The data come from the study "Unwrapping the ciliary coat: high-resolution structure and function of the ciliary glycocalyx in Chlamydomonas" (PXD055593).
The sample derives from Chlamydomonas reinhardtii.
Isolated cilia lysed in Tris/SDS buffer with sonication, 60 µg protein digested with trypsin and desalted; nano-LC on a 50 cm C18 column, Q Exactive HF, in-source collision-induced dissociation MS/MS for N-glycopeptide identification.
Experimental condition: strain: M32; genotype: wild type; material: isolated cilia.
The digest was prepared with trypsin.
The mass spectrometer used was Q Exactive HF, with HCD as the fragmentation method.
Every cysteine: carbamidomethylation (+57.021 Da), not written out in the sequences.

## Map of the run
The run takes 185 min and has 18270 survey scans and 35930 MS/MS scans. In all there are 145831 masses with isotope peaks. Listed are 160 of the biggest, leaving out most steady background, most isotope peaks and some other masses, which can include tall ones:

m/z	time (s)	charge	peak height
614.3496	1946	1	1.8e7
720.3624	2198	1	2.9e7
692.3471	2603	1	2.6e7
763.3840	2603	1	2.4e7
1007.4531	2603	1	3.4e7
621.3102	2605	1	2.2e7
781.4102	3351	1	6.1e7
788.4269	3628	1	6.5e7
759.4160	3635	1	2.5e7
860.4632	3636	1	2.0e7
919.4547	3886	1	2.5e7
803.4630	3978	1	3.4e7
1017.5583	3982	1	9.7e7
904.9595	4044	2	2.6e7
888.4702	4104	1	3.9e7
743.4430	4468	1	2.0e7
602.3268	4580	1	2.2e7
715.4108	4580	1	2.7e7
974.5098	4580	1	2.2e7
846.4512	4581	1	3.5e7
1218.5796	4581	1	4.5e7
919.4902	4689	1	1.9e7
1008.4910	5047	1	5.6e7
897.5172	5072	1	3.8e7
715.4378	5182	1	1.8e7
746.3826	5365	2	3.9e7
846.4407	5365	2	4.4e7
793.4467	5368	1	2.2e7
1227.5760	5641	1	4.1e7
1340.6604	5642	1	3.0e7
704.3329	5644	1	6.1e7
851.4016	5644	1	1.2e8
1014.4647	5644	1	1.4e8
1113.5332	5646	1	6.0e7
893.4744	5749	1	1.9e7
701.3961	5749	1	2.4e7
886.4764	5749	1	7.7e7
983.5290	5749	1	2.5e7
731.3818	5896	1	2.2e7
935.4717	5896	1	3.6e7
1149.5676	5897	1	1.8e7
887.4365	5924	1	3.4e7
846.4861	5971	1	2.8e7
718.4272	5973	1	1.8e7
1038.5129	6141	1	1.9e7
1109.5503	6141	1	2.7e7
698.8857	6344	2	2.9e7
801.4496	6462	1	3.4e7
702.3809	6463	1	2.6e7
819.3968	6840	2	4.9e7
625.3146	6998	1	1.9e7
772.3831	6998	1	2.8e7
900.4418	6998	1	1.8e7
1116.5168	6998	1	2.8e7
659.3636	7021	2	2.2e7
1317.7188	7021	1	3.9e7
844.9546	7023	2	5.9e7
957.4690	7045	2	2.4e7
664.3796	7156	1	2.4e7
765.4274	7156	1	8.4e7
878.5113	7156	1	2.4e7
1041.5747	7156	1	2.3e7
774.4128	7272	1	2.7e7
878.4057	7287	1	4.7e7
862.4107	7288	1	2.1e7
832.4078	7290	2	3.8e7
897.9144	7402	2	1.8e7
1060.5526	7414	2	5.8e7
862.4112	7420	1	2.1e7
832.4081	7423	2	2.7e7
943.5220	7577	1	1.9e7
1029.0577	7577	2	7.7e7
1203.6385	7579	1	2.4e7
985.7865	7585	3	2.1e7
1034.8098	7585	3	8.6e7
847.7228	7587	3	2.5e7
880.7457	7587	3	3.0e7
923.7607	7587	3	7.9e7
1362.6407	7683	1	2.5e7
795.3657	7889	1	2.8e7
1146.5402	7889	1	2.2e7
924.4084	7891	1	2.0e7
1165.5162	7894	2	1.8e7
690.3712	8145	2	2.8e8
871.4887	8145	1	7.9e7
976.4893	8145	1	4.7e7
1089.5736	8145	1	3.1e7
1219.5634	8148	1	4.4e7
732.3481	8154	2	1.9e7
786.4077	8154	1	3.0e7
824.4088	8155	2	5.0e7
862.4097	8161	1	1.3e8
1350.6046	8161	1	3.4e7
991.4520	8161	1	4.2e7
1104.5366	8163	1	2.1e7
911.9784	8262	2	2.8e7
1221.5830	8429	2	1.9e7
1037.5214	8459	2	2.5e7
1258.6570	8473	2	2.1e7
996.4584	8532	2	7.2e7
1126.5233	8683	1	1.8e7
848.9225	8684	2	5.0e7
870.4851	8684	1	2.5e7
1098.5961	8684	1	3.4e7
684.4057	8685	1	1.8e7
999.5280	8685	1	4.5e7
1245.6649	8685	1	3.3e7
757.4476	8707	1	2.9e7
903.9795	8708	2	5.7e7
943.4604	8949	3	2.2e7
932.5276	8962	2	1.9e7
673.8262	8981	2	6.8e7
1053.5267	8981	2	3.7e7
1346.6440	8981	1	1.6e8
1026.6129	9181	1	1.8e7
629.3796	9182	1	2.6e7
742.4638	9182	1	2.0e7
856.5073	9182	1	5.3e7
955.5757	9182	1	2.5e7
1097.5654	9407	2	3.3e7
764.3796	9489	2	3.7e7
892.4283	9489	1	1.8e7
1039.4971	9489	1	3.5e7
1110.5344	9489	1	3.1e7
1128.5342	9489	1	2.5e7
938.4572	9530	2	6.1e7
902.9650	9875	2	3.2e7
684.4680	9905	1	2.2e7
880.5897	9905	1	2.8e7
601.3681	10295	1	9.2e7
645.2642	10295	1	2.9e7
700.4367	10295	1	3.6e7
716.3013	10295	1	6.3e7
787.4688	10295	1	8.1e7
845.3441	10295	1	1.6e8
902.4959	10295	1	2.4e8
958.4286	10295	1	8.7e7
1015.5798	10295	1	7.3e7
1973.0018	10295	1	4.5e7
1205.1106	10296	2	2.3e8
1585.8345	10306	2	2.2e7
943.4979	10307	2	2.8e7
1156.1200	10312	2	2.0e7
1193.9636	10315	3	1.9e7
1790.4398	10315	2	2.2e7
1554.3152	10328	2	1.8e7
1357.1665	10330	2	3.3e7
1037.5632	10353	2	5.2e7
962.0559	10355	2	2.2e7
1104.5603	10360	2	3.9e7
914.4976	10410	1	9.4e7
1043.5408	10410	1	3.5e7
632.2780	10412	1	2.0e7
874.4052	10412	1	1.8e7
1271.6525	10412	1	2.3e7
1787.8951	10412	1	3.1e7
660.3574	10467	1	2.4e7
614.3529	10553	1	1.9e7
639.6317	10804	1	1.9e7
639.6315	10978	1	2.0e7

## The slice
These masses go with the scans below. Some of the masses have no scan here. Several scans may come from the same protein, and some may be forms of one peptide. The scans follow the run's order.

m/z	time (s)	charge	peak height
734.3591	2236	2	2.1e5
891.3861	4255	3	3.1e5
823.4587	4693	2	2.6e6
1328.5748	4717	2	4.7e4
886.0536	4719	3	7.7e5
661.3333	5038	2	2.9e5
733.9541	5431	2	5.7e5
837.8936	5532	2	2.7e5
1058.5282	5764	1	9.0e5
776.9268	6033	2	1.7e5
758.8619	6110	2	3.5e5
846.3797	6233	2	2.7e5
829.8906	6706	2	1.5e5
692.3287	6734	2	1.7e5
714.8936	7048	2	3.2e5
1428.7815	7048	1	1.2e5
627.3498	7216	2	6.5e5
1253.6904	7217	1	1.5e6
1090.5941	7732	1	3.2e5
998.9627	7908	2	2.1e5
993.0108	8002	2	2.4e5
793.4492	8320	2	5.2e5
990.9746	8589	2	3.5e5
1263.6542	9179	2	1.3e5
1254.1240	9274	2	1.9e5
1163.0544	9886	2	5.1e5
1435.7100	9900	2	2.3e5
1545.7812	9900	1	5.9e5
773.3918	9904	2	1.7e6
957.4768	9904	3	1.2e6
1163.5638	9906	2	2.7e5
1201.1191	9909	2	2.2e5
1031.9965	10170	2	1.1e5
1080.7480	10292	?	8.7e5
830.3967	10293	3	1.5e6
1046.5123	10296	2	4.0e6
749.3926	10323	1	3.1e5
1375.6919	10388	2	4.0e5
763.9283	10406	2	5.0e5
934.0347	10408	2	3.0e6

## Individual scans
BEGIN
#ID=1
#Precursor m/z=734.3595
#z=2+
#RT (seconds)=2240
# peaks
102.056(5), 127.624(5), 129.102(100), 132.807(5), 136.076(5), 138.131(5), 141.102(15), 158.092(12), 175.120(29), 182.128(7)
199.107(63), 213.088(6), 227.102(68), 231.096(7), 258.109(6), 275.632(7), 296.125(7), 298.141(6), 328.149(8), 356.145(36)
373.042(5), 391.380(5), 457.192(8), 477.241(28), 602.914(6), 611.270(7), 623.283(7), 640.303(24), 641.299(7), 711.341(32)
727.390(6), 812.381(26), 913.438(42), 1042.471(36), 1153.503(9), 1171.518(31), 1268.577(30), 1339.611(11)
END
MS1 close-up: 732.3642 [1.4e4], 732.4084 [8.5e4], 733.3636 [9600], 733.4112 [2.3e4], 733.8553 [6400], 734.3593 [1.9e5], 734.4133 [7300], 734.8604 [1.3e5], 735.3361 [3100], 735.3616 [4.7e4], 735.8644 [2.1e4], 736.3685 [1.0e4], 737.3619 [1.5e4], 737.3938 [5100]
Peak labels:
175.120	y1 +R
477.241	y5
640.303	y6 +Y
711.341	y7 +A
812.381	y8 +T
913.438	y9 +T
1042.471	y10 +E
1171.518	y11 +E
1268.577	y12 +P
1339.611	y13 +A
158.092	y1-17
623.283	y6-17
1153.503	y11-18
182.128	b2-18
199.107	internal PE-28
213.088	internal ET-18
227.102	internal PE
231.096	internal ET
298.141	internal APE
356.145	internal PEE
457.192	internal PEET
102.056	imm. E
136.076	imm. Y
Ranked matches: {"KAPEETTAYGGSTR": "99%"}

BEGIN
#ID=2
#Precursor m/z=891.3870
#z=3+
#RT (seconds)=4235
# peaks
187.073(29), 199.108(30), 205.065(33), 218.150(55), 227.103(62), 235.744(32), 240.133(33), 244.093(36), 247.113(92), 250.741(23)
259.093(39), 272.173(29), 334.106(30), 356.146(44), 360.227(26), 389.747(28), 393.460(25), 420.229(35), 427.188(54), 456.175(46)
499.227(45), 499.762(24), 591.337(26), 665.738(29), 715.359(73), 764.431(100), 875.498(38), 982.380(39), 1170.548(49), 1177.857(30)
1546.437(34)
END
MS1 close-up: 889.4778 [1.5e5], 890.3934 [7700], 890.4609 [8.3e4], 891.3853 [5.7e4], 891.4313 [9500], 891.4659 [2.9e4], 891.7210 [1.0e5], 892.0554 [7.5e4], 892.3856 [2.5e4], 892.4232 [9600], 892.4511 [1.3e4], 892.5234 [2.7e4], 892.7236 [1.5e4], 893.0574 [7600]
Peak labels:
218.150	y2 +AK
360.227	y4 +AA
715.359	y7 +PEE
1170.548	y11
247.113	b2 +VM[+15.9949]
244.093	internal GEG
334.106	internal M[+15.9949]GE
356.146	internal EEP
427.188	internal PEEA
456.175	internal PDQD
Ranked matches: {"VM[+15.9949]GEGVEEEPEYHPDQDPEEAAAK": "60%"}

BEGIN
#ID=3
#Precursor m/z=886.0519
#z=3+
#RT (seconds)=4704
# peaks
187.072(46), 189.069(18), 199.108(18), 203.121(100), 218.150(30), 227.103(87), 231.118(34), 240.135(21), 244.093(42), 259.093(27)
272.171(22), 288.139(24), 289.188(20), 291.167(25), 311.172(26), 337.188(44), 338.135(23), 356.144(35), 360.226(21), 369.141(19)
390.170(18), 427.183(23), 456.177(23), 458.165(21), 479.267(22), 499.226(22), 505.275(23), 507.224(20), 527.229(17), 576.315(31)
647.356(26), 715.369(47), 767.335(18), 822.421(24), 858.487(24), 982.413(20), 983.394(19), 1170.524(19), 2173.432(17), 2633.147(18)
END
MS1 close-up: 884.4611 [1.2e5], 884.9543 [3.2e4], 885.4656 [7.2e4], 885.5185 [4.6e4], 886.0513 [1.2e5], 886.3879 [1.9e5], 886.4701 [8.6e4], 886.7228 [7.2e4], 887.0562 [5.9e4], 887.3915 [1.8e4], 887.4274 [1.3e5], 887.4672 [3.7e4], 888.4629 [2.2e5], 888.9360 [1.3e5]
Peak labels:
218.150	y2 +AK
289.188	y3 +A
360.226	y4 +A
715.369	y7 +PEE
1170.524	y11
231.118	b2 +VM
288.139	b3 +G
203.121	a2
244.093	internal GEG
338.135	internal EEP-18
356.144	internal EEP
390.170	internal PEY
427.183	internal PEEA
456.177	internal PDQD
527.229	internal PEYH
Ranked matches: {"VMGEGVEEEPEYHPDQDPEEAAAK": "90%"}

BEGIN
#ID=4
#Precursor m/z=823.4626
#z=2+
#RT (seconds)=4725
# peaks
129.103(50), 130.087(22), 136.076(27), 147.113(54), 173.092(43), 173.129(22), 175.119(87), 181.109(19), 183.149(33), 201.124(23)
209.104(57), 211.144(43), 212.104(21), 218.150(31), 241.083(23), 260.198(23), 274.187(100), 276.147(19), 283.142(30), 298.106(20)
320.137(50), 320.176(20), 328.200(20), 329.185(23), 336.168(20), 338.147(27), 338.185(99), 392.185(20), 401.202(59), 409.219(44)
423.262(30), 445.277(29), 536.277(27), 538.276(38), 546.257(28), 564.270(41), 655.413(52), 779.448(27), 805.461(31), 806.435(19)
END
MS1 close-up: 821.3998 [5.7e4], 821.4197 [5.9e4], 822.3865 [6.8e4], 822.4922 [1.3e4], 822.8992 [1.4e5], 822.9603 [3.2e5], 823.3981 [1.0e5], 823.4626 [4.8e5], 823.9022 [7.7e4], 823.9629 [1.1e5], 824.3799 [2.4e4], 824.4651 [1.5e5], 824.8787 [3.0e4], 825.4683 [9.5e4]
Peak labels:
147.113	y1 +K
218.150	y2 +A
445.277	y4 +VQ
655.413	y6 +PI
201.124	b2 +TV
338.185	b3 +H
409.219	b4 +A
129.103	y1-18
130.087	y1-17
328.200	y3-18
329.185	y3-17
320.176	b3-18
173.129	a2
283.142	internal PAN
320.137	internal HAE-18
338.147	internal HAE
Ranked matches: {"TVHAEPANVAPIVQAK at M+1": "90%"}

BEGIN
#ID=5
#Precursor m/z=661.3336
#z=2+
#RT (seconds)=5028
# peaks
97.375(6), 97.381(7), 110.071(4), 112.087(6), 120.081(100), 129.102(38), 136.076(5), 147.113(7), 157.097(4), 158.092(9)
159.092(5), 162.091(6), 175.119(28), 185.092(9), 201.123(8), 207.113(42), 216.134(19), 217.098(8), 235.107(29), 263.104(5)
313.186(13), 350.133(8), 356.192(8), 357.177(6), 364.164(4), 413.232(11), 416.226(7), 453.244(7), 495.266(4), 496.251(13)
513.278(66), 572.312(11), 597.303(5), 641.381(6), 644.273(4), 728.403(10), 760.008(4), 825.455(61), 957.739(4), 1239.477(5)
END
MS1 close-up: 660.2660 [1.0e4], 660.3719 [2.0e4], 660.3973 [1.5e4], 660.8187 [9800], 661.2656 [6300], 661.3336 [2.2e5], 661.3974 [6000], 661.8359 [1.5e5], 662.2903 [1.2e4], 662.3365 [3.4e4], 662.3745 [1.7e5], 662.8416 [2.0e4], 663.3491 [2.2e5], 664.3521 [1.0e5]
Peak labels:
175.119	y1 +R
416.226	y4 +PGS
513.278	y5 +P
728.403	y7 +SK
825.455	y8 +P
413.232	y8^2
235.107	b2 +FS
158.092	y1-17
495.266	y5-18
496.251	y5-17
356.192	y7-17^2
217.098	b2-18
364.164	b3-18
207.113	a2
157.097	internal PS-28
185.092	internal PS
216.134	internal SK
263.104	internal FD
313.186	internal PSK
350.133	internal SFD
112.087	imm. R-17
120.081	imm. F
Ranked matches: {"FSFDPSKPPGSR": "99%"}

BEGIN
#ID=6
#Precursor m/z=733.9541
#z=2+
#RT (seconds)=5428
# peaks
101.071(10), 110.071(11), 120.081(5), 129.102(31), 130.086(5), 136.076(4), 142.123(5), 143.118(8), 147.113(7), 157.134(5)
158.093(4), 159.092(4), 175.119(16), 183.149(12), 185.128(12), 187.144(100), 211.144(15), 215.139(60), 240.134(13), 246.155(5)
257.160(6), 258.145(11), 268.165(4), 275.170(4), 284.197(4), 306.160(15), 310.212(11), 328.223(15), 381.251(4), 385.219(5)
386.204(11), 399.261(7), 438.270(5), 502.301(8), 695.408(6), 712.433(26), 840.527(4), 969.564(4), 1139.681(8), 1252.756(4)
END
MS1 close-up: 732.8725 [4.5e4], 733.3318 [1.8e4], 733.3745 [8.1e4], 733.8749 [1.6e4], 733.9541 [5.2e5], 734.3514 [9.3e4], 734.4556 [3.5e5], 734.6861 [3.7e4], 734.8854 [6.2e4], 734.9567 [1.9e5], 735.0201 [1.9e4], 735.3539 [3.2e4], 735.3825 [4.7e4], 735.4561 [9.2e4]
Peak labels:
147.113	y1 +K
275.170	y2 +Q
502.301	y4 +VQ
712.433	y6 +PL
840.527	y7 +K
969.564	y8 +E
1139.681	y10 +AV
1252.756	y11 +L
215.139	b2 +TI
328.223	b3 +L
399.261	b4 +A
129.102	y1-18
130.086	y1-17
257.160	y2-18
258.145	y2-17
385.219	y3-18
386.204	y3-17
695.408	y6-17
310.212	b3-18
381.251	b4-18
187.144	a2
157.134	internal LA-28
183.149	internal PL-28
185.128	internal LA
211.144	internal PL
284.197	internal LAV
438.270	internal PLVQ
101.071	imm. Q
Ranked matches: {"TILAVEKPLVQQK": "99%"}

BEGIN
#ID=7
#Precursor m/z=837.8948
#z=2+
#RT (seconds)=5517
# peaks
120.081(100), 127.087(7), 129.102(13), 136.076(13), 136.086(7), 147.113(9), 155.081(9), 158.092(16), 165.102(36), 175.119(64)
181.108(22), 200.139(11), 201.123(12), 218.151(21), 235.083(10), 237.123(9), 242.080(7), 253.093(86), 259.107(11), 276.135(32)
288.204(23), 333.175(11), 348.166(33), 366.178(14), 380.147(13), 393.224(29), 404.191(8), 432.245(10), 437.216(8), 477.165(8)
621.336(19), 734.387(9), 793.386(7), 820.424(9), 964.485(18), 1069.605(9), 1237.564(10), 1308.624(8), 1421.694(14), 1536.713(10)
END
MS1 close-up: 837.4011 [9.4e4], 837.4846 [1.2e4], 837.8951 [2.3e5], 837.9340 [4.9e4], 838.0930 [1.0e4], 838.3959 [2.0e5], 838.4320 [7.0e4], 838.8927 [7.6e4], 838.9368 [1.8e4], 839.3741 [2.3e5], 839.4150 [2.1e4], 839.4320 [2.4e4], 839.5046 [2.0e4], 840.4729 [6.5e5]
Peak labels:
147.113	y1 +K
218.151	y2 +A
333.175	y3 +D
432.245	y4 +V
793.386	y7 +VM[+15.9949]D
276.135	b2 +FQ
404.191	b3 +Q
129.102	y1-18
200.139	y2-18
201.123	y2-17
259.107	b2-17
380.147	internal TYD
477.165	internal DVM[+15.9949]D
120.081	imm. F
136.076	imm. Y
Ranked matches: {"FQQVTYDVM[+15.9949]DVDAK": "95%"}
Likely also present: HDLATGDTESVMELR, charge 2, m/z 837.39; its peaks: y1 175.119, b2 253.093, y2 288.204, b3 366.178, b4 437.216, y6 734.387, y13 1421.694, y14 1536.713

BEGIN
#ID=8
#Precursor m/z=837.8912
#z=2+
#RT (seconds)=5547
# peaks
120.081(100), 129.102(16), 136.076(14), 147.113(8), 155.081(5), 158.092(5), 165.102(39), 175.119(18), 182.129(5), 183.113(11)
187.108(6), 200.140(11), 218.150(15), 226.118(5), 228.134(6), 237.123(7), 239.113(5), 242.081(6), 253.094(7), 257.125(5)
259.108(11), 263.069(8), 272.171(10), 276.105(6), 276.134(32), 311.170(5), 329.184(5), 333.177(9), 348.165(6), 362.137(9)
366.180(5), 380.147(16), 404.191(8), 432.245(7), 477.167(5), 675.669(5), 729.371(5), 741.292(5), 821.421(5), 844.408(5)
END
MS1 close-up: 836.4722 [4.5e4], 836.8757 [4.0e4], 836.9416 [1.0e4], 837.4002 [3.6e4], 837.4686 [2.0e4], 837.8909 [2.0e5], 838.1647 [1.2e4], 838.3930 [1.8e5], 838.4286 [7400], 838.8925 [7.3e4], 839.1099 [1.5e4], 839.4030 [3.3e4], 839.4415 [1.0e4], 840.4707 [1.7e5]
The same precursor as scan 7. Recurring here: that scan's b2, b3, y1, y2, y3 and y4.
Peak labels:
147.113	y1 +K
218.150	y2 +A
333.177	y3 +D
432.245	y4 +V
276.134	b2 +FQ
404.191	b3 +Q
129.102	y1-18
200.140	y2-18
844.408	y8-64
259.108	b2-17
228.134	internal QV
257.125	internal QQ
263.069	internal M[+15.9949]D
311.170	internal QVT-18
329.184	internal QVT
362.137	internal DVM[+15.9949]
380.147	internal TYD
477.167	internal DVM[+15.9949]D
120.081	imm. F
136.076	imm. Y
Ranked matches: {"FQQVTYDVM[+15.9949]DVDAK": "90%"}

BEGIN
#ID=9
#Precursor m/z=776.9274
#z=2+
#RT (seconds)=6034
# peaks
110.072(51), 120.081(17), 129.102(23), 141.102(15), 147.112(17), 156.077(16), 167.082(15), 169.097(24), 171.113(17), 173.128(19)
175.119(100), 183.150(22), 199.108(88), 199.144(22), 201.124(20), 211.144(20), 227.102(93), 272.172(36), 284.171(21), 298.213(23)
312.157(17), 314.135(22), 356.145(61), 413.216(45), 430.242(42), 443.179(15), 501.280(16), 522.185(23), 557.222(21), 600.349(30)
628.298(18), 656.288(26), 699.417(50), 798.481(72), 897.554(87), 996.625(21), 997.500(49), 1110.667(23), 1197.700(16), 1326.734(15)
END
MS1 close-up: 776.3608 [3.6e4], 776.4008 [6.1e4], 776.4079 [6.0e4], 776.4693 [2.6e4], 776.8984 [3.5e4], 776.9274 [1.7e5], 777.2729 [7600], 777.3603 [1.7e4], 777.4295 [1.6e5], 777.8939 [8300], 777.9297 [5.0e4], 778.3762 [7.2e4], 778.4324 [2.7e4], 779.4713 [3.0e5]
Peak labels:
175.119	y1 +R
430.242	y4 +PAS
501.280	y5 +A
600.349	y6 +V
699.417	y7 +V
798.481	y8 +V
897.554	y9 +V
996.625	y10 +V
1110.667	y11 +N
1197.700	y12 +S
1326.734	y13 +E
227.102	b2 +PE
356.145	b3 +E
443.179	b4 +S
557.222	b5 +N
656.288	b6 +V
413.216	y4-17
199.108	a2
628.298	a6
141.102	internal AP-28
169.097	internal AP
171.113	internal VA
199.144	internal VV
298.213	internal VVV
Ranked matches: {"PEESNVVVVVAPASR": "99%"}

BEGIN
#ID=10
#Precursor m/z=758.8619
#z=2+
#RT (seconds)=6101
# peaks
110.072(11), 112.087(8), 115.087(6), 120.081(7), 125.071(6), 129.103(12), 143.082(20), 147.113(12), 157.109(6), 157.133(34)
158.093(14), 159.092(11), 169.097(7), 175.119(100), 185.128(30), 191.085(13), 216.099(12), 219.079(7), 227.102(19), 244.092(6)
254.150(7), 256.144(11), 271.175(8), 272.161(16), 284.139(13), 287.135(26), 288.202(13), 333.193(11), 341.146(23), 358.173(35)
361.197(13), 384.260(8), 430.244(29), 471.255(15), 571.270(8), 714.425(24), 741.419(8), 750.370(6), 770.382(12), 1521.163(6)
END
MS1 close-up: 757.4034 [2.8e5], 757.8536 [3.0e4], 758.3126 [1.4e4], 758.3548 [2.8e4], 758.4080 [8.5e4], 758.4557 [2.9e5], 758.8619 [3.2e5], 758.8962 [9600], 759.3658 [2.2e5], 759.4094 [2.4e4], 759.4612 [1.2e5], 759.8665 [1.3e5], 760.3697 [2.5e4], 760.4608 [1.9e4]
Peak labels:
147.113	y1 +K
333.193	y2 +W
430.244	y3 +P
770.382	y6 +PEN
185.128	b2 +AL
272.161	b3 +S
129.103	y1-18
254.150	b3-18
157.133	a2
341.146	internal PEN
159.092	imm. W
Ranked matches: {"ALSMQDTPENPWK": "99%"}

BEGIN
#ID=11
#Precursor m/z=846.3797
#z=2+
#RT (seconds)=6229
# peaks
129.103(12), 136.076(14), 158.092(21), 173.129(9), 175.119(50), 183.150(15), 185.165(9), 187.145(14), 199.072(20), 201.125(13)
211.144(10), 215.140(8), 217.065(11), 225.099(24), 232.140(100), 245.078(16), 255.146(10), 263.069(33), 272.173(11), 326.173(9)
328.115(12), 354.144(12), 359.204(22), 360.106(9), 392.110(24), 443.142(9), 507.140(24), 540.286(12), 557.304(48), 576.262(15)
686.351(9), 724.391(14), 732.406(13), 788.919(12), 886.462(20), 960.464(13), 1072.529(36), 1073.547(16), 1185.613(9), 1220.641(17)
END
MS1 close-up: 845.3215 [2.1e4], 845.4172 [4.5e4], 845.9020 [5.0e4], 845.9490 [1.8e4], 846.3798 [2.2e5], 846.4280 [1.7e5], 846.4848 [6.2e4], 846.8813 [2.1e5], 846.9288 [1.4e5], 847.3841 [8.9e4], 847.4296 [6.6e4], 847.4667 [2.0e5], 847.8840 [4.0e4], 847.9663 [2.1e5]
Peak labels:
175.119	y1 +R
232.140	y2 +G
557.304	y5 +PLD
686.351	y6 +E
886.462	y8 +SL
1072.529	y10 +GE
1185.613	y11 +I
263.069	b2 +M[+15.9949]D
392.110	b3 +E
507.140	b4 +D
158.092	y1-17
199.072	b2-64
328.115	b3-64
443.142	b4-64
173.129	internal SL-28
183.150	internal PL-28
201.125	internal SL
211.144	internal PL
245.078	internal DE
326.173	internal PLD
360.106	internal DED
Ranked matches: {"M[+15.9949]DEDIGESLEPLDGR": "99%"}

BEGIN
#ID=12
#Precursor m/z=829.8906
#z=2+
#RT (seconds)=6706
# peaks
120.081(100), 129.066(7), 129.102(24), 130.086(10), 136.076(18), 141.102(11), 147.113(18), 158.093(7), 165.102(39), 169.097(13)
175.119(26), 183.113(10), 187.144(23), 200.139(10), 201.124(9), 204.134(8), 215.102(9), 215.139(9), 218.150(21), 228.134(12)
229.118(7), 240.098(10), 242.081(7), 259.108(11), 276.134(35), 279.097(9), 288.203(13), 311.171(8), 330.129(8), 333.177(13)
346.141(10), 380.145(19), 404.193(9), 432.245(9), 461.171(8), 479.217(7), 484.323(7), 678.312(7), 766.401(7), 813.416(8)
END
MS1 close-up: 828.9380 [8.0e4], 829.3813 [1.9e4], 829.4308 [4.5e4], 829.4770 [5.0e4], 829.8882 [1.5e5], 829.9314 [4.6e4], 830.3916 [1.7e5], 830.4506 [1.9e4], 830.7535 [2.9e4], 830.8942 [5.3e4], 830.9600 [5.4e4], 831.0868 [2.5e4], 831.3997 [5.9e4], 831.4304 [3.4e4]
Against scan 8, this peptide measures about 16.00 Da lighter. The peaks in common include that scan's b2, b3, y1, y2, y3 and y4.
Peak labels:
147.113	y1 +K
218.150	y2 +A
333.177	y3 +D
432.245	y4 +V
678.312	y6 +MD
276.134	b2 +FQ
404.193	b3 +Q
129.102	y1-18
130.086	y1-17
200.139	y2-18
201.124	y2-17
259.108	b2-17
215.102	internal DV
228.134	internal QV
279.097	internal YD
330.129	internal DVD
346.141	internal DVM
380.145	internal TYD
461.171	internal DVMD
479.217	internal VTYD
120.081	imm. F
136.076	imm. Y
Ranked matches: {"FQQVTYDVMDVDAK": "99%"}

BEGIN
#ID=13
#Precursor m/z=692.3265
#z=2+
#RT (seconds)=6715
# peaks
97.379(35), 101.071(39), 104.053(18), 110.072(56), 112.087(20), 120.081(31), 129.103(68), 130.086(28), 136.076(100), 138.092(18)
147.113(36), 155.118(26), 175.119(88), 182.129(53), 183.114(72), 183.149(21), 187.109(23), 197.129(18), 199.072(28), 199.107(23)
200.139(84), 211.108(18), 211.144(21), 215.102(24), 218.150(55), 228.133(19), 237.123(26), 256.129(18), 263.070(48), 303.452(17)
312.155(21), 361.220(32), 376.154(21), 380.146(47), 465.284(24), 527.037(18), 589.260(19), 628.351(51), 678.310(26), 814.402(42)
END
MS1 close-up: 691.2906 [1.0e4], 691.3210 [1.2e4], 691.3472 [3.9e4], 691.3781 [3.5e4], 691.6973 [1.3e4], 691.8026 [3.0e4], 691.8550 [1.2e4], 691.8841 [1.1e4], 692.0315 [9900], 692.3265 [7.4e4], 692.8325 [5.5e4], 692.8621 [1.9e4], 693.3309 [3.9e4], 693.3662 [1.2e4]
Compared with scan 12, this peptide measures about 275.13 Da lighter. Recurring here: scan 12's y1, y2 and y6.
Peak labels:
147.113	y1 +K
218.150	y2 +A
678.310	y6
228.133	b2 +QV
129.103	y1-18
130.086	y1-17
211.108	b2-17
312.155	b3-17
589.260	b5-18
101.071	a1
200.139	a2
380.146	internal TYD
104.053	imm. M
136.076	imm. Y
Ranked matches: {"QVTYDVMDVDAK": "75%"}

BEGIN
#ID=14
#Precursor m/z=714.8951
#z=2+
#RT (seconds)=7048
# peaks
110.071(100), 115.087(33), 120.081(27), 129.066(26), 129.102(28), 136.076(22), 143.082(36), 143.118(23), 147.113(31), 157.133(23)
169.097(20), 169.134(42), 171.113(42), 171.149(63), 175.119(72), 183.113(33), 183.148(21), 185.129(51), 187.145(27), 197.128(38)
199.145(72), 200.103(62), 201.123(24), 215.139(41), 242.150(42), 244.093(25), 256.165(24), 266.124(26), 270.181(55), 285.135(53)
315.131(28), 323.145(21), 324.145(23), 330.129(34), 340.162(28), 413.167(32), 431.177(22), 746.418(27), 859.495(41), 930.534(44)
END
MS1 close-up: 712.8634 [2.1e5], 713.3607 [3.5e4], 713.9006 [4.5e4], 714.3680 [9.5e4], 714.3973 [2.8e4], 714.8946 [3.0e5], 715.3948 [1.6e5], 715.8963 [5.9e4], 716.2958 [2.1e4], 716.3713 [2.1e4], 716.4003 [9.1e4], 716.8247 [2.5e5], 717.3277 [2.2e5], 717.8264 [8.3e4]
Peak labels:
175.119	y1 +R
746.418	y7
859.495	y8 +I
930.534	y9 +A
143.082	b2 +AA
200.103	b3 +G
115.087	a2
244.093	internal GAD
315.131	internal AGAD
Ranked matches: {"AAGADIAILNSGSLR": "90%"}

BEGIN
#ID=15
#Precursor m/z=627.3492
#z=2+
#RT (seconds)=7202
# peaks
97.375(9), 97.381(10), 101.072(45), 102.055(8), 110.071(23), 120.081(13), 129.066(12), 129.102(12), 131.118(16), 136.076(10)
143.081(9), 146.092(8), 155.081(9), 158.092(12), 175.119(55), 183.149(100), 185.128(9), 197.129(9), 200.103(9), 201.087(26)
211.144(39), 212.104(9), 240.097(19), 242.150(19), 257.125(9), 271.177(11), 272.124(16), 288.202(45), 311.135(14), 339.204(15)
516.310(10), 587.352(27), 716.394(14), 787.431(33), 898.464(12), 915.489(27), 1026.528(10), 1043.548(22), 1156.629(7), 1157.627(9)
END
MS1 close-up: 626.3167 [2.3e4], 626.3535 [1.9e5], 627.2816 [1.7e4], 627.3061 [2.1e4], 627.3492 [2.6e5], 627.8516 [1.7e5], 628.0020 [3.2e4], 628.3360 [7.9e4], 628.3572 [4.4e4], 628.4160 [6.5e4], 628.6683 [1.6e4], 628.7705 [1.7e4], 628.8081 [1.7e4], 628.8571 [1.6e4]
Peak labels:
175.119	y1 +R
288.202	y2 +I
516.310	y4 +VE
587.352	y5 +A
716.394	y6 +E
787.431	y7 +A
915.489	y8 +Q
1043.548	y9 +Q
1156.629	y10 +L
211.144	b2 +PL
339.204	b3 +Q
158.092	y1-17
271.177	y2-17
898.464	y8-17
1026.528	y9-17
183.149	a2
200.103	internal QA
201.087	internal AE
242.150	internal LQ
257.125	internal QQ
272.124	internal AEA
101.072	imm. Q
102.055	imm. E
1157.627	y10 iso1
Ranked matches: {"PLQQAEAVEIR": "99%"}

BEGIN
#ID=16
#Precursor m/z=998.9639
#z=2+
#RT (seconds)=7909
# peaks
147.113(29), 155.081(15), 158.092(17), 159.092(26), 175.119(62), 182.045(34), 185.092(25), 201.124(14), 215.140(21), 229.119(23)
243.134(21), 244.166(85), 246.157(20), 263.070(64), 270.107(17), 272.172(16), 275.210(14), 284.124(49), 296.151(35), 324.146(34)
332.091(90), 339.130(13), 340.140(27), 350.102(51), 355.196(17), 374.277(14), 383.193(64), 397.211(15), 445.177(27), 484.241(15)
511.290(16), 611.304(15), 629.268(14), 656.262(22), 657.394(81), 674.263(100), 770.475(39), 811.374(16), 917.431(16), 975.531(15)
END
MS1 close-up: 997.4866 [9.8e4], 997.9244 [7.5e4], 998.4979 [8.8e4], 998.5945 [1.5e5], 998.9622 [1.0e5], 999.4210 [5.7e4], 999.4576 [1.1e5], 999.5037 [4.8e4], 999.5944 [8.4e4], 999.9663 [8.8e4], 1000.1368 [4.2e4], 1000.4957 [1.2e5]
Peak labels:
147.113	y1 +K
244.166	y2 +P
263.070	b2 +DM[+15.9949]
350.102	b3 +S
332.091	b3-18
445.177	b4-18
270.107	internal PN[+0.9840]G
Ranked matches: {"DM[+15.9949]SLIEVEFPN[+0.9840]GSTTDPK": "25%"}

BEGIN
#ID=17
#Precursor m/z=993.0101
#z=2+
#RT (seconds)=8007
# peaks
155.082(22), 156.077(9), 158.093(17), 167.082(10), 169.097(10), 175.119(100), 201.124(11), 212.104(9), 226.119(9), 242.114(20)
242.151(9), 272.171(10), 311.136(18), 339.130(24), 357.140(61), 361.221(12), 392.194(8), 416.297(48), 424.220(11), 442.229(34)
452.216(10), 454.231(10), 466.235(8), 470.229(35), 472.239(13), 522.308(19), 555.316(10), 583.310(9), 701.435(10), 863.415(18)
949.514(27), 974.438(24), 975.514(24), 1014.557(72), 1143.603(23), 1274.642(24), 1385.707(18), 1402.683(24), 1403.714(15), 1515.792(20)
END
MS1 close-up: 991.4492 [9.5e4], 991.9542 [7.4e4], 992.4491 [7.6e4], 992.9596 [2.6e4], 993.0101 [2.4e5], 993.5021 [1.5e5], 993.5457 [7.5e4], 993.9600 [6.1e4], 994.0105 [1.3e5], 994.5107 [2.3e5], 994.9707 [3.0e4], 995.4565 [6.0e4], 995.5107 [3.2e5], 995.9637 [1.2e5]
Peak labels:
175.119	y1 +R
416.297	y3 +KL
701.435	y6 +AVD
1014.557	y9 +PSE
1143.603	y10 +E
1274.642	y11 +M
1402.683	y12 +Q
1515.792	y13 +I
155.082	b2 +PG
242.114	b3 +S
357.140	b4 +D
470.229	b5 +L
583.310	b6 +I
158.093	y1-17
339.130	b4-18
452.216	b5-18
442.229	a5
555.316	a6
242.151	internal IQ
Ranked matches: {"PGSDLIQMEPSEAVDKLR": "99%"}

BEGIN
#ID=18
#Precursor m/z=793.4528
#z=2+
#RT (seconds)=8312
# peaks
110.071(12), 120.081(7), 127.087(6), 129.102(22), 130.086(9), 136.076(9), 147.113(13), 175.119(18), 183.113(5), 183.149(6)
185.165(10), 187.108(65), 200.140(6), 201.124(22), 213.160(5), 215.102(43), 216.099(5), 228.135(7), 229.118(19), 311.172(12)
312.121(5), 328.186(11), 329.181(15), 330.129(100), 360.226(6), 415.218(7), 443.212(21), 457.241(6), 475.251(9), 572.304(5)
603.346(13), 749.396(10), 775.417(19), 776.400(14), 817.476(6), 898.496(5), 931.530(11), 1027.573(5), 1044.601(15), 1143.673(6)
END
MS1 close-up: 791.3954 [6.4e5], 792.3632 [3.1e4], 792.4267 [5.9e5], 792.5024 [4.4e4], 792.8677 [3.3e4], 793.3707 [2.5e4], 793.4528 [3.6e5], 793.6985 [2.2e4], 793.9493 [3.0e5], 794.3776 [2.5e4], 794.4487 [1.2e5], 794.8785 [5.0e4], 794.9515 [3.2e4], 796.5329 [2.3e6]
Peak labels:
147.113	y1 +K
360.226	y3 +NV
475.251	y4 +D
603.346	y5 +K
817.476	y7 +TI
1044.601	y9 +LN
1143.673	y10 +V
215.102	b2 +DV
330.129	b3 +D
443.212	b4 +L
129.102	y1-18
130.086	y1-17
457.241	y4-18
1027.573	y9-17
312.121	b3-18
187.108	a2
415.218	a4
185.165	internal LV-28
200.140	internal LN-28
201.124	internal DL-28
213.160	internal LV
216.099	internal NT
228.135	internal LN
229.118	internal DL
311.172	internal LNT-18
328.186	internal VDL
329.181	internal LNT
Ranked matches: {"DVDLVLNTIKDNVK": "99%"}

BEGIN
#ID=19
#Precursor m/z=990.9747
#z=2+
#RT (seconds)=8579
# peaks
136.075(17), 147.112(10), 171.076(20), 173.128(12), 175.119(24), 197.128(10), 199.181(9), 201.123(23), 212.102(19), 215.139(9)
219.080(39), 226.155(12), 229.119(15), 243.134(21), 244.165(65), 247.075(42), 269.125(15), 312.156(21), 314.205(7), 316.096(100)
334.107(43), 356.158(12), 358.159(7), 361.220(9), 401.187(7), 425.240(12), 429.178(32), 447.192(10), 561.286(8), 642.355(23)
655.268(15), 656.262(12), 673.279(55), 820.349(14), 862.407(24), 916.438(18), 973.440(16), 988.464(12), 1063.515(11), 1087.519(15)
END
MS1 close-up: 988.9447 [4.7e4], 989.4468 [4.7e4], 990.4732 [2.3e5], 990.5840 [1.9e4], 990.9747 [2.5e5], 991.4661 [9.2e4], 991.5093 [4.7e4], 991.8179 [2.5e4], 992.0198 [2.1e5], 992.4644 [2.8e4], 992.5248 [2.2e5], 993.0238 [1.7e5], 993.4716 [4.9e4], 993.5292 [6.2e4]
Peak labels:
147.112	y1 +K
244.165	y2 +P
561.286	y5 +TTD
916.438	y9
1063.515	y10 +F
247.075	b2 +DM
334.107	b3 +S
447.192	b4 +L
226.155	y2-18
316.096	b3-18
429.178	b4-18
219.080	a2
173.128	internal SL-28
201.123	internal SL
212.102	internal PN
215.139	internal IE-28
229.119	internal EV
243.134	internal IE
269.125	internal PNG
314.205	internal SLI
356.158	internal PNGS
358.159	internal EVE
Ranked matches: {"DMSLIEVEFPNGSTTDPK at M+1": "90%"}

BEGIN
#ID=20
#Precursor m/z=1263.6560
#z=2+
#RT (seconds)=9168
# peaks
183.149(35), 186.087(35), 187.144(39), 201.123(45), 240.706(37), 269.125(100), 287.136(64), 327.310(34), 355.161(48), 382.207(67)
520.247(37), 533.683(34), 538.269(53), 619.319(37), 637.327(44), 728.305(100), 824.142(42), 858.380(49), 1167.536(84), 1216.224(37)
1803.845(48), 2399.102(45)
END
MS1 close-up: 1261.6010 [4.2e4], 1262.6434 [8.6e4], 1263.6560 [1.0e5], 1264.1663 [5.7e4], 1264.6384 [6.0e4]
Peak labels:
728.305	y6
1167.536	y10
1803.845	y16
186.087	b2 +GQ
287.136	b3 +T
269.125	b3-18
382.207	b4-18
201.123	internal TV
355.161	internal QPE
637.327	internal PPQNTV
Ranked matches: {"GQTLLPLPPQNTVPTLQPEQSMH": "60%"}

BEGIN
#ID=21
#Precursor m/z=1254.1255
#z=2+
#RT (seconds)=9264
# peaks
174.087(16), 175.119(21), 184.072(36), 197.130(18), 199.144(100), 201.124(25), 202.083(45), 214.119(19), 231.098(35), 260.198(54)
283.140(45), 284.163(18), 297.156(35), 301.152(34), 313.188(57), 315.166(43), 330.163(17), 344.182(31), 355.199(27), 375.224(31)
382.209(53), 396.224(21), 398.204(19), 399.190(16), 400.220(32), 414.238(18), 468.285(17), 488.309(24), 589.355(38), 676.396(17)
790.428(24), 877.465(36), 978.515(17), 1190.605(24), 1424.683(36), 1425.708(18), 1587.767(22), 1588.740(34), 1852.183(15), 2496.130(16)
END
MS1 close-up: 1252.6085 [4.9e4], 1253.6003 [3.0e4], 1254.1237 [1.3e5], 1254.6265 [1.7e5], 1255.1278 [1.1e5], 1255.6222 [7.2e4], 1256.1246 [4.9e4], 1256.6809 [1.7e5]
Peak labels:
260.198	y2 +LK
375.224	y3 +D
488.309	y4 +L
589.355	y5 +T
676.396	y6 +S
790.428	y7 +N
877.465	y8 +S
978.515	y9 +T
199.144	b2 +VV
313.188	b3 +N
400.220	b4 +S
1587.767	y14-64
382.209	b4-18
174.087	internal NS-28
184.072	internal NS-18
201.124	internal SI
202.083	internal NS
214.119	internal VN
231.098	internal TE
283.140	internal VNS-18
297.156	internal NSI-18
301.152	internal VNS
315.166	internal NSI
344.182	internal ITE
414.238	internal VNSI
Ranked matches: {"VVNSITELYTFM[+15.9949]DTSNSTLDLK": "99%"}

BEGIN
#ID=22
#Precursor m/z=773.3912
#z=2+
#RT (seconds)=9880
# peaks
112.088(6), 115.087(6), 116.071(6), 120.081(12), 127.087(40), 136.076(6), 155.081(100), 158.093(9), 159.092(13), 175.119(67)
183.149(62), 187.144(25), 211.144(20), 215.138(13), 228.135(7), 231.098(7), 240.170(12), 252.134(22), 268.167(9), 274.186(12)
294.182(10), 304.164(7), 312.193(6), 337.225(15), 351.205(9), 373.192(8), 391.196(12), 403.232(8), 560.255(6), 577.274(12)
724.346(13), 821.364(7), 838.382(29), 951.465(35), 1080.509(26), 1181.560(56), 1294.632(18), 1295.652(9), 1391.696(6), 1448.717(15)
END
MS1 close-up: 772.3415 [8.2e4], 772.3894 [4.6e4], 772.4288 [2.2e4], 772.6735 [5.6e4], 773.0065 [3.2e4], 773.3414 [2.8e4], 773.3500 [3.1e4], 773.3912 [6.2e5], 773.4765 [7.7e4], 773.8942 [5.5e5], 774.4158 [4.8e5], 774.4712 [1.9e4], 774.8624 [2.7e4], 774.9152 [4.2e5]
Peak labels:
175.119	y1 +R
304.164	y2 +E
391.196	y3 +S
577.274	y4 +W
724.346	y5 +F
838.382	y6 +N
951.465	y7 +L
1080.509	y8 +E
1181.560	y9 +T
1294.632	y10 +L
1391.696	y11 +P
1448.717	y12 +G
155.081	b2 +PG
252.134	b3 +P
158.093	y1-17
821.364	y6-17
127.087	a2
183.149	internal PL-28
187.144	internal LT-28
211.144	internal PL
215.138	internal LT
228.135	internal LN
231.098	internal TE
268.167	internal GPL
294.182	internal PLT-18
312.193	internal PLT
112.088	imm. R-17
120.081	imm. F
159.092	imm. W
Ranked matches: {"PGPLTELNFWSER": "99%"}

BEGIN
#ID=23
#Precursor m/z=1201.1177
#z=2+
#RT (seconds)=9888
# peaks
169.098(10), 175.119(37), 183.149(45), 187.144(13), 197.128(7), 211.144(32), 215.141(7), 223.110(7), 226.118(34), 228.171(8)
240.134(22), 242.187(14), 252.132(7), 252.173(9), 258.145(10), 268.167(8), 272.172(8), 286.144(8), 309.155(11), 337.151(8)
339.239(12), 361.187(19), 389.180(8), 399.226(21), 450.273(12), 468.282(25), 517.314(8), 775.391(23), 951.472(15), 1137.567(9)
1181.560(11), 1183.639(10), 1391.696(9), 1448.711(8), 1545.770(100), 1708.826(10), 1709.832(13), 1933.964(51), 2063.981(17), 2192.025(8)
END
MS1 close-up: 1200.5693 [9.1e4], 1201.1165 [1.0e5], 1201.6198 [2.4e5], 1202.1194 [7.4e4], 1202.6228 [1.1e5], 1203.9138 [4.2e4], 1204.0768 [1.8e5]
Against scan 22, this peptide measures about 855.45 Da heavier. Shared peaks include that scan's y1, y7, y9, y11 and y12.
Peak labels:
175.119	y1 +R
951.472	y7
1181.560	y9 +TE
1391.696	y11 +PL
1448.711	y12 +G
1545.770	y13 +P
1708.826	y14 +Y
211.144	b2 +PL
339.239	b3 +K
468.282	b4 +E
450.273	b4-18
183.149	a2
187.144	internal LT-28
197.128	internal LT-18
215.141	internal LT
226.118	internal PGA
240.134	internal KE-18
242.187	internal LK
252.132	internal PGP
258.145	internal KE
268.167	internal GPL
389.180	internal PGAY
1709.832	y14 iso1
Ranked matches: {"PLKEPGAYPGPLTELNFWSER": "99%"}

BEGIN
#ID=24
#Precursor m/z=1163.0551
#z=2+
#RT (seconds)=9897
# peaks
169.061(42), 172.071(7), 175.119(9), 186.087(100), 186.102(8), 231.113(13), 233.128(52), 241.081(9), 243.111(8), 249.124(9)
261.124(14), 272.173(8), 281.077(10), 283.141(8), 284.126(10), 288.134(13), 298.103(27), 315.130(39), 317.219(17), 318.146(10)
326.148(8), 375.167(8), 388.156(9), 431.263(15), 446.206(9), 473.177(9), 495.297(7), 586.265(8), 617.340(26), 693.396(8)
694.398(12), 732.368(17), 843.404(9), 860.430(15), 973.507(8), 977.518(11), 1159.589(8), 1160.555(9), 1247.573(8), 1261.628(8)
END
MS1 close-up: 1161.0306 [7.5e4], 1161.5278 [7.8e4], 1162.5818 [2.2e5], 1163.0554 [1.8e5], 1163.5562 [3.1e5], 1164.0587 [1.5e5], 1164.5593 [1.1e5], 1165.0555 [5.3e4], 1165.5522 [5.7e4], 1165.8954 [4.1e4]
Peak labels:
317.219	y3 +GIK
431.263	y4 +N
617.340	y5 +W
732.368	y6 +D
860.430	y7 +Q
973.507	y8 +L
1159.589	y9 +W
186.087	b2 +GQ
315.130	b3 +E
843.404	y7-17
169.061	b2-17
298.103	b3-17
172.071	internal NG
233.128	internal PY-28
243.111	internal GGAG
261.124	internal PY
288.134	internal TW
318.146	internal PYG
375.167	internal PYGG
446.206	internal GTTW
473.177	internal DWNG
Ranked matches: {"GQEFPYGGAGTTWLQDWNGIK": "90%"}

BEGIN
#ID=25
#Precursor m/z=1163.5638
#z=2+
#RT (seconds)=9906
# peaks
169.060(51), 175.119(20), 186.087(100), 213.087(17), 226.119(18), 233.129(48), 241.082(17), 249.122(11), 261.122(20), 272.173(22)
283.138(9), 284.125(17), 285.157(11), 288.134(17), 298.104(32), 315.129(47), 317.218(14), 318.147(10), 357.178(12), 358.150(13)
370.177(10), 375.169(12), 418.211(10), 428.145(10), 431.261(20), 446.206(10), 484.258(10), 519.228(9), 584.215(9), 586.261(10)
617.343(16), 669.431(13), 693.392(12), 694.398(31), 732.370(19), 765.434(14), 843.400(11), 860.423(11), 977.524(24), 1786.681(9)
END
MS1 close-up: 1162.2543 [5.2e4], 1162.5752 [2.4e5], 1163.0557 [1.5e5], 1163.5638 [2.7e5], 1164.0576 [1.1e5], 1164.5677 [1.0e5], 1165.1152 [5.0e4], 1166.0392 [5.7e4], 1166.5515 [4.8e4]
Peak labels:
317.218	y3 +GIK
431.261	y4 +N
617.343	y5 +W
732.370	y6 +D
860.423	y7 +Q
186.087	b2 +GQ
315.129	b3 +E
843.400	y7-17
169.060	b2-17
298.104	b3-17
233.129	internal PY-28
261.122	internal PY
285.157	internal NGI
288.134	internal TW
318.147	internal PYG
357.178	internal LQD
358.150	internal WNG
375.169	internal PYGG
446.206	internal GTTW
Ranked matches: {"GQEFPYGGAGTTWLQDWNGIK at M+1": "90%"}

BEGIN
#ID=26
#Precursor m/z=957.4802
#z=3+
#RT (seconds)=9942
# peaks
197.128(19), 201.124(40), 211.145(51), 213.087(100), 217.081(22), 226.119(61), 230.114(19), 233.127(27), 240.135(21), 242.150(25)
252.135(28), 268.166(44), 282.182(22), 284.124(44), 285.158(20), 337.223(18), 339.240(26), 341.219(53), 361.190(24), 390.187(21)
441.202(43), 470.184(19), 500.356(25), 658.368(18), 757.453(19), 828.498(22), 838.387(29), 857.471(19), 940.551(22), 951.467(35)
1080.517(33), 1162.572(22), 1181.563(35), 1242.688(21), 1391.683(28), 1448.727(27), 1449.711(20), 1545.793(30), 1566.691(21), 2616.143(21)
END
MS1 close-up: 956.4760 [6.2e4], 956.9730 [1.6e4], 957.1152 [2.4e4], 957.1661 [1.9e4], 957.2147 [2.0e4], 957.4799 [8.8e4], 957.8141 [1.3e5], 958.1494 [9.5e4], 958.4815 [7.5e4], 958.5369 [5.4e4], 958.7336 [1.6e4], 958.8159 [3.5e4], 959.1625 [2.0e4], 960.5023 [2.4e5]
Compared with scan 23, this peptide measures about 469.20 Da heavier. Shared peaks include scan 23's y7, y9, y11, y12 and y13.
Peak labels:
838.387	y6
951.467	y7 +L
1080.517	y8 +E
1181.563	y9 +T
1391.683	y11 +PL
1448.727	y12 +G
1545.793	y13 +P
284.124	b3 +ADP
470.184	b5 +DA
1162.572	b12
226.119	internal PGA
252.135	internal PGP
268.166	internal GPL
282.182	internal APL
339.240	internal PLK
Ranked matches: {"ADPDAPLKEPGAYPGPLTELNFWSER": "90%"}

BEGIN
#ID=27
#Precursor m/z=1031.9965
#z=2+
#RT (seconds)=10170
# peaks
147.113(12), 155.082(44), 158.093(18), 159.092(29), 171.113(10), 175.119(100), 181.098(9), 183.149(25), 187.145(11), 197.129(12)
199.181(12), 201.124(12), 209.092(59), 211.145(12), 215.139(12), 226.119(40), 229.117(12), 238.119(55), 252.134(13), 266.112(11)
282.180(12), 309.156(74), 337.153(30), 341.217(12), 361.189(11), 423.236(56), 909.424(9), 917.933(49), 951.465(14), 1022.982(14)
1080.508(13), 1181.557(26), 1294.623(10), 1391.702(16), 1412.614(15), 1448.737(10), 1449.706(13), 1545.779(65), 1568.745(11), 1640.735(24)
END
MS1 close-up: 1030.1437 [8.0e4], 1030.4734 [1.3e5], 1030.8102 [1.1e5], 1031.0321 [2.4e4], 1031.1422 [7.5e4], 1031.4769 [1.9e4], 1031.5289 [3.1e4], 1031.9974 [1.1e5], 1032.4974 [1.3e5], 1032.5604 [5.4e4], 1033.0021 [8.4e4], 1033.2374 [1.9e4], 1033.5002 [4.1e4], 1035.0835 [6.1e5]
Compared with scan 23, this peptide measures about 338.24 Da lighter. Shared peaks include scan 23's y1, y7, y9, y11, y12 and y13.
Peak labels:
175.119	y1 +R
951.465	y7
1080.508	y8 +E
1181.557	y9 +T
1294.623	y10 +L
1391.702	y11 +P
1448.737	y12 +G
1545.779	y13 +P
158.093	y1-17
209.092	b2-18
266.112	b3-18
337.153	b4-18
1022.982	precursor-18^2
155.082	internal PG
183.149	internal PL-28
187.145	internal LT-28
197.129	internal LT-18
211.145	internal PL
215.139	internal LT
226.119	internal PGA
252.134	internal PGP
159.092	imm. W
Ranked matches: {"EPGAYPGPLTELNFWSER": "90%"}

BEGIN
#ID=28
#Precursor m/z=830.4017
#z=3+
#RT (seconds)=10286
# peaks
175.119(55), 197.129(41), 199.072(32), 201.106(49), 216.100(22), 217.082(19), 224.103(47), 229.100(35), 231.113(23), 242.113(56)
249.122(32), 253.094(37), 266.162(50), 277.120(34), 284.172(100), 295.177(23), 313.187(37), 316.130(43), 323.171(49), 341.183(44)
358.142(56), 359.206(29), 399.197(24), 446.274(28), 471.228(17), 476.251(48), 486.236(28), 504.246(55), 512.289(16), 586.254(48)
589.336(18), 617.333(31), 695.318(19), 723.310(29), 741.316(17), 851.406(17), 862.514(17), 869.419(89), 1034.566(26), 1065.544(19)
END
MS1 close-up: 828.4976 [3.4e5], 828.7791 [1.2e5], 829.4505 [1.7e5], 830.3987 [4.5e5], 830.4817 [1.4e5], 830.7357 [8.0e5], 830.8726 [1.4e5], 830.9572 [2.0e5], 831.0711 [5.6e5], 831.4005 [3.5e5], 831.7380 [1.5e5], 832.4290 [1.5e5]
Peak labels:
284.172	y2 +HK
399.197	y3 +D
512.289	y4 +L
869.419	y7 +PME
1065.544	y9 +PV
242.113	b3 +PGS
341.183	b4 +V
504.246	b5 +Y
617.333	b6 +I
266.162	y2-18
851.406	y7-18
224.103	b3-18
323.171	b4-18
486.236	b5-18
313.187	a4
476.251	a5
589.336	a6
358.142	internal PME
471.228	internal PMEL
586.254	internal PMELD
723.310	internal PMELDH
Ranked matches: {"PGSVYIWEFESEPVPMELDHK": "90%"}

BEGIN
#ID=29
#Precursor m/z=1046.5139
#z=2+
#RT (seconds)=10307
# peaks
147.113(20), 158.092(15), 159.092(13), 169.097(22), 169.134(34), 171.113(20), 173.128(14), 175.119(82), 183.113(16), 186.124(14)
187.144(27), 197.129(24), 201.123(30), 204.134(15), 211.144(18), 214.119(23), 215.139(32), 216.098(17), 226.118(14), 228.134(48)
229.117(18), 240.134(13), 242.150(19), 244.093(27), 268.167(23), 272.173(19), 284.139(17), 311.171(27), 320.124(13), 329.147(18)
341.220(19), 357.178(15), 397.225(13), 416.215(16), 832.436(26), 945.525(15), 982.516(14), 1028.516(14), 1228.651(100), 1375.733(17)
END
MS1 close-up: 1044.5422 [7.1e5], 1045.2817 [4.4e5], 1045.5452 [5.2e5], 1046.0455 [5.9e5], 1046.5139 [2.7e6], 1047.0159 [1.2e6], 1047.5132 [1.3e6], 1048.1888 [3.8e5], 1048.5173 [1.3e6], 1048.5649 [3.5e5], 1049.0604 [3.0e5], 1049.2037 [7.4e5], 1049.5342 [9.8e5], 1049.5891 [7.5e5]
Peak labels:
175.119	y1 +R
832.436	y7
945.525	y8 +L
1228.651	y10 +PW
1375.733	y11 +F
228.134	b2 +LN
158.092	y1-17
397.225	internal PWL
159.092	imm. W
Ranked matches: {"LNSQCNFPWLMANVIER": "90%"}

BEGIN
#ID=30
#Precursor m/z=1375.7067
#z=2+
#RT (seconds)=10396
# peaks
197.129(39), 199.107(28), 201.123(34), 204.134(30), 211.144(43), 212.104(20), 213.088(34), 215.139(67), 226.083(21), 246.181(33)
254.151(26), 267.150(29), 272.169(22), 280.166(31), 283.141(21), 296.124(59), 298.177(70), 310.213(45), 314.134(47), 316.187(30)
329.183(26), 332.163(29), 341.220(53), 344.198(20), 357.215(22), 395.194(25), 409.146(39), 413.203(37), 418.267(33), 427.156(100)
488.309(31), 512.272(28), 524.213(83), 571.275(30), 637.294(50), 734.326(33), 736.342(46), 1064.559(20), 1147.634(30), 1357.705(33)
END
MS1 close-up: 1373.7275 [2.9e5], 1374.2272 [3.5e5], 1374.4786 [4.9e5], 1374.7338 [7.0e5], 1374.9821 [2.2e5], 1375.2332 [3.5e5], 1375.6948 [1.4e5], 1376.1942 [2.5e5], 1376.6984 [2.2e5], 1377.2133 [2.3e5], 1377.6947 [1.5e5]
Peak labels:
204.134	y2 +GK
418.267	y4 +TL
1147.634	y11
226.083	b3 +AN[-17.0265]G
427.156	b5 +SN
524.213	b6 +P
637.294	b7 +L
409.146	b5-18
280.166	internal PSL-18
298.177	internal PSL
310.213	internal PLV
316.187	internal TIT
332.163	internal SLM
Ranked matches: {"AN[-17.0265]GSNPLVLFSGDAYNPSLMSTITLGK": "30%", "ANGSN[-17.0265]PLVLFSGDAYNPSLMSTITLGK": "10%"}

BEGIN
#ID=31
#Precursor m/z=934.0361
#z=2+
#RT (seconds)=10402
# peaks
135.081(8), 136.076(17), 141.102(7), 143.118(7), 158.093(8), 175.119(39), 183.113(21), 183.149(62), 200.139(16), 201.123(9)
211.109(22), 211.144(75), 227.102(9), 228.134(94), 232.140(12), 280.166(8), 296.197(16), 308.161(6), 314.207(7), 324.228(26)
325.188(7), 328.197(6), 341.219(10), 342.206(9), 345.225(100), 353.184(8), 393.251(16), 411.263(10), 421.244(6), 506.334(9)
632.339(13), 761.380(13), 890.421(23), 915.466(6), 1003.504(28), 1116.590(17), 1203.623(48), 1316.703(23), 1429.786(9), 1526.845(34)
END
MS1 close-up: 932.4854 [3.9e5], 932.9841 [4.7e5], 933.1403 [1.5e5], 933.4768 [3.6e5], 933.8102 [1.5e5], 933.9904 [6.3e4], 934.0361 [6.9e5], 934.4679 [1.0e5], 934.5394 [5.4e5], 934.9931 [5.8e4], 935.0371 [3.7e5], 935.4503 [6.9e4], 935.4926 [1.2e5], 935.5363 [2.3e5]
Peak labels:
175.119	y1 +R
345.225	y3 +GI
632.339	y6 +TAD
761.380	y7 +E
890.421	y8 +E
1003.504	y9 +I
1116.590	y10 +L
1203.623	y11 +S
1316.703	y12 +L
1429.786	y13 +L
1526.845	y14 +P
228.134	b2 +LN
341.219	b3 +L
158.093	y1-17
328.197	y3-17
211.109	b2-17
421.244	b4-17
200.139	a2
183.113	internal LS-18
183.149	internal LP-28
201.123	internal LS
211.144	internal LP
296.197	internal LLS-18
314.207	internal LLS
324.228	internal LPL
325.188	internal NLP
411.263	internal PLLS
Ranked matches: {"LNLPLLSLIEETADGIR": "99%"}

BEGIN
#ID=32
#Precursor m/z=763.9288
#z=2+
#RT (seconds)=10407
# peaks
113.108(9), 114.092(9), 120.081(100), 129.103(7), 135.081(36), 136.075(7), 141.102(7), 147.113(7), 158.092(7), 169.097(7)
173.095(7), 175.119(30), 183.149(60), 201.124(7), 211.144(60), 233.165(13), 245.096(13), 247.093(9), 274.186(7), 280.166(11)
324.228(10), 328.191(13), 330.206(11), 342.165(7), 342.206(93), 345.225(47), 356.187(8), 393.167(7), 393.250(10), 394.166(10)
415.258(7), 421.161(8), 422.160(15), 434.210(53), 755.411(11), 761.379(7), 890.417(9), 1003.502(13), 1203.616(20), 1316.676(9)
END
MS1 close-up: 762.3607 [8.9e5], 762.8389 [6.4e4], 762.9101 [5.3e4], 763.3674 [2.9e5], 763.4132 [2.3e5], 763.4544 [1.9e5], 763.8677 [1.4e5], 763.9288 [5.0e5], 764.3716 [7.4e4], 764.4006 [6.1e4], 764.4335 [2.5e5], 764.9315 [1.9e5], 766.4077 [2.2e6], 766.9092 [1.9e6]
Compared with scan 31, the neutral mass is about 340.21 Da lighter. The two peak together, so the shorter may have broken off the longer in the ion source. The peaks in common include scan 31's y1, y3, y7, y8, y9 and y11.
Peak labels:
175.119	y1 +R
345.225	y3 +GI
761.379	y7
890.417	y8 +E
1003.502	y9 +I
1203.616	y11 +SL
211.144	b2 +PL
324.228	b3 +L
158.092	y1-17
393.250	b4-18
183.149	a2
755.411	precursor-17^2
Ranked matches: {"PLLSLIEETADGIR": "99%"}

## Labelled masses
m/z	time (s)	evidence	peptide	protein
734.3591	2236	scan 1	KAPEETTAYGGSTR	5'-nucleotidase (A0A2K3DXP6)
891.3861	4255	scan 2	VM[+15.9949]GEGVEEEPEYHPDQDPEEAAAK (uncertain)	ODA4, if the peptide is right
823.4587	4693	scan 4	TVHAEPANVAPIVQAK at M+1	5'-nucleotidase (A0A2K3DXP6)
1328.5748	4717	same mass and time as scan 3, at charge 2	VMGEGVEEEPEYHPDQDPEEAAAK	ODA4
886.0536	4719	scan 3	VMGEGVEEEPEYHPDQDPEEAAAK	ODA4
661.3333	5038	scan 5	FSFDPSKPPGSR	5'-nucleotidase (A0A2K3DXP6)
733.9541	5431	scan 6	TILAVEKPLVQQK	ODA4
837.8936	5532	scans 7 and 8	FQQVTYDVM[+15.9949]DVDAK	ODA4
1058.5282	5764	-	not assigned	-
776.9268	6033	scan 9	PEESNVVVVVAPASR	5'-nucleotidase (A0A2K3DXP6)
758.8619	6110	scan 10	ALSMQDTPENPWK	ODA4
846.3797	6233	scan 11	M[+15.9949]DEDIGESLEPLDGR	5'-nucleotidase (A0A2K3DXP6)
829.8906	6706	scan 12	FQQVTYDVMDVDAK	ODA4
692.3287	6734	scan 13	QVTYDVMDVDAK (uncertain)	ODA4, if the peptide is right
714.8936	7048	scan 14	AAGADIAILNSGSLR	5'-nucleotidase (A0A2K3DXP6)
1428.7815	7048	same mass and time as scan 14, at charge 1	AAGADIAILNSGSLR	5'-nucleotidase (A0A2K3DXP6)
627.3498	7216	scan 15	PLQQAEAVEIR	ODA4
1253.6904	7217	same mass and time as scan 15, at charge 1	PLQQAEAVEIR	ODA4
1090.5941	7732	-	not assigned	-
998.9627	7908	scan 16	DM[+15.9949]SLIEVEFPN[+0.9840]GSTTDPK (only a guess)	5'-nucleotidase (A0A2K3DXP6), if the peptide is right
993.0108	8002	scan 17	PGSDLIQMEPSEAVDKLR	ODA4
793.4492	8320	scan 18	DVDLVLNTIKDNVK	ODA4
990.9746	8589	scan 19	DMSLIEVEFPNGSTTDPK at M+1	5'-nucleotidase (A0A2K3DXP6)
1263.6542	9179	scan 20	GQTLLPLPPQNTVPTLQPEQSMH (uncertain)	ODA4, if the peptide is right
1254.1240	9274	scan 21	VVNSITELYTFM[+15.9949]DTSNSTLDLK	ODA4
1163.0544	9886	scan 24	GQEFPYGGAGTTWLQDWNGIK	5'-nucleotidase (A0A2K3DXP6)
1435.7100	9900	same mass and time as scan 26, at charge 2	ADPDAPLKEPGAYPGPLTELNFWSER	ODA4
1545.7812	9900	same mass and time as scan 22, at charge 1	PGPLTELNFWSER	ODA4
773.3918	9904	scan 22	PGPLTELNFWSER	ODA4
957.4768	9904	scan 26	ADPDAPLKEPGAYPGPLTELNFWSER	ODA4
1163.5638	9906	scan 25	GQEFPYGGAGTTWLQDWNGIK at M+1	5'-nucleotidase (A0A2K3DXP6)
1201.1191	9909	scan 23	PLKEPGAYPGPLTELNFWSER	ODA4
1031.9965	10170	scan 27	EPGAYPGPLTELNFWSER	ODA4
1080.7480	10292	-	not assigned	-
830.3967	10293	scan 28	PGSVYIWEFESEPVPMELDHK	5'-nucleotidase (A0A2K3DXP6)
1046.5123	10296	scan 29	LNSQCNFPWLMANVIER	5'-nucleotidase (A0A2K3DXP6)
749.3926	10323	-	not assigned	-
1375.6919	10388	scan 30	AN[-17.0265]GSNPLVLFSGDAYNPSLMSTITLGK (only a guess)	5'-nucleotidase (A0A2K3DXP6), if the peptide is right
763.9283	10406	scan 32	PLLSLIEETADGIR	ODA4
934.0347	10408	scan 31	LNLPLLSLIEETADGIR	ODA4

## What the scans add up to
- Scans 1, 4, 5, 9, 11, 14, 19, 24, 25, 28 and 29: 10 peptides of 5'-nucleotidase (CHLRE_03g180450v5, A0A2K3DXP6). These scans cover residues 8-23, 47-61, 66-79, 172-209, 309-326, 359-373, 395-409, 470-481 and 484-504 of its 634 residues. Scans 16 and 30 may belong here too.
- Scans 3, 6, 7, 8, 10, 12, 15, 17, 18, 21, 22, 23, 26, 27, 31 and 32: 14 peptides of Dynein beta chain, flagellar outer arm (ODA4, Q39565). These scans cover residues 218-243, 364-381, 399-411, 475-488, 654-670, 760-772, 807-820, 1118-1163 and 1245-1255 of its 4568 residues. Scans 2, 13 and 20 may belong here too.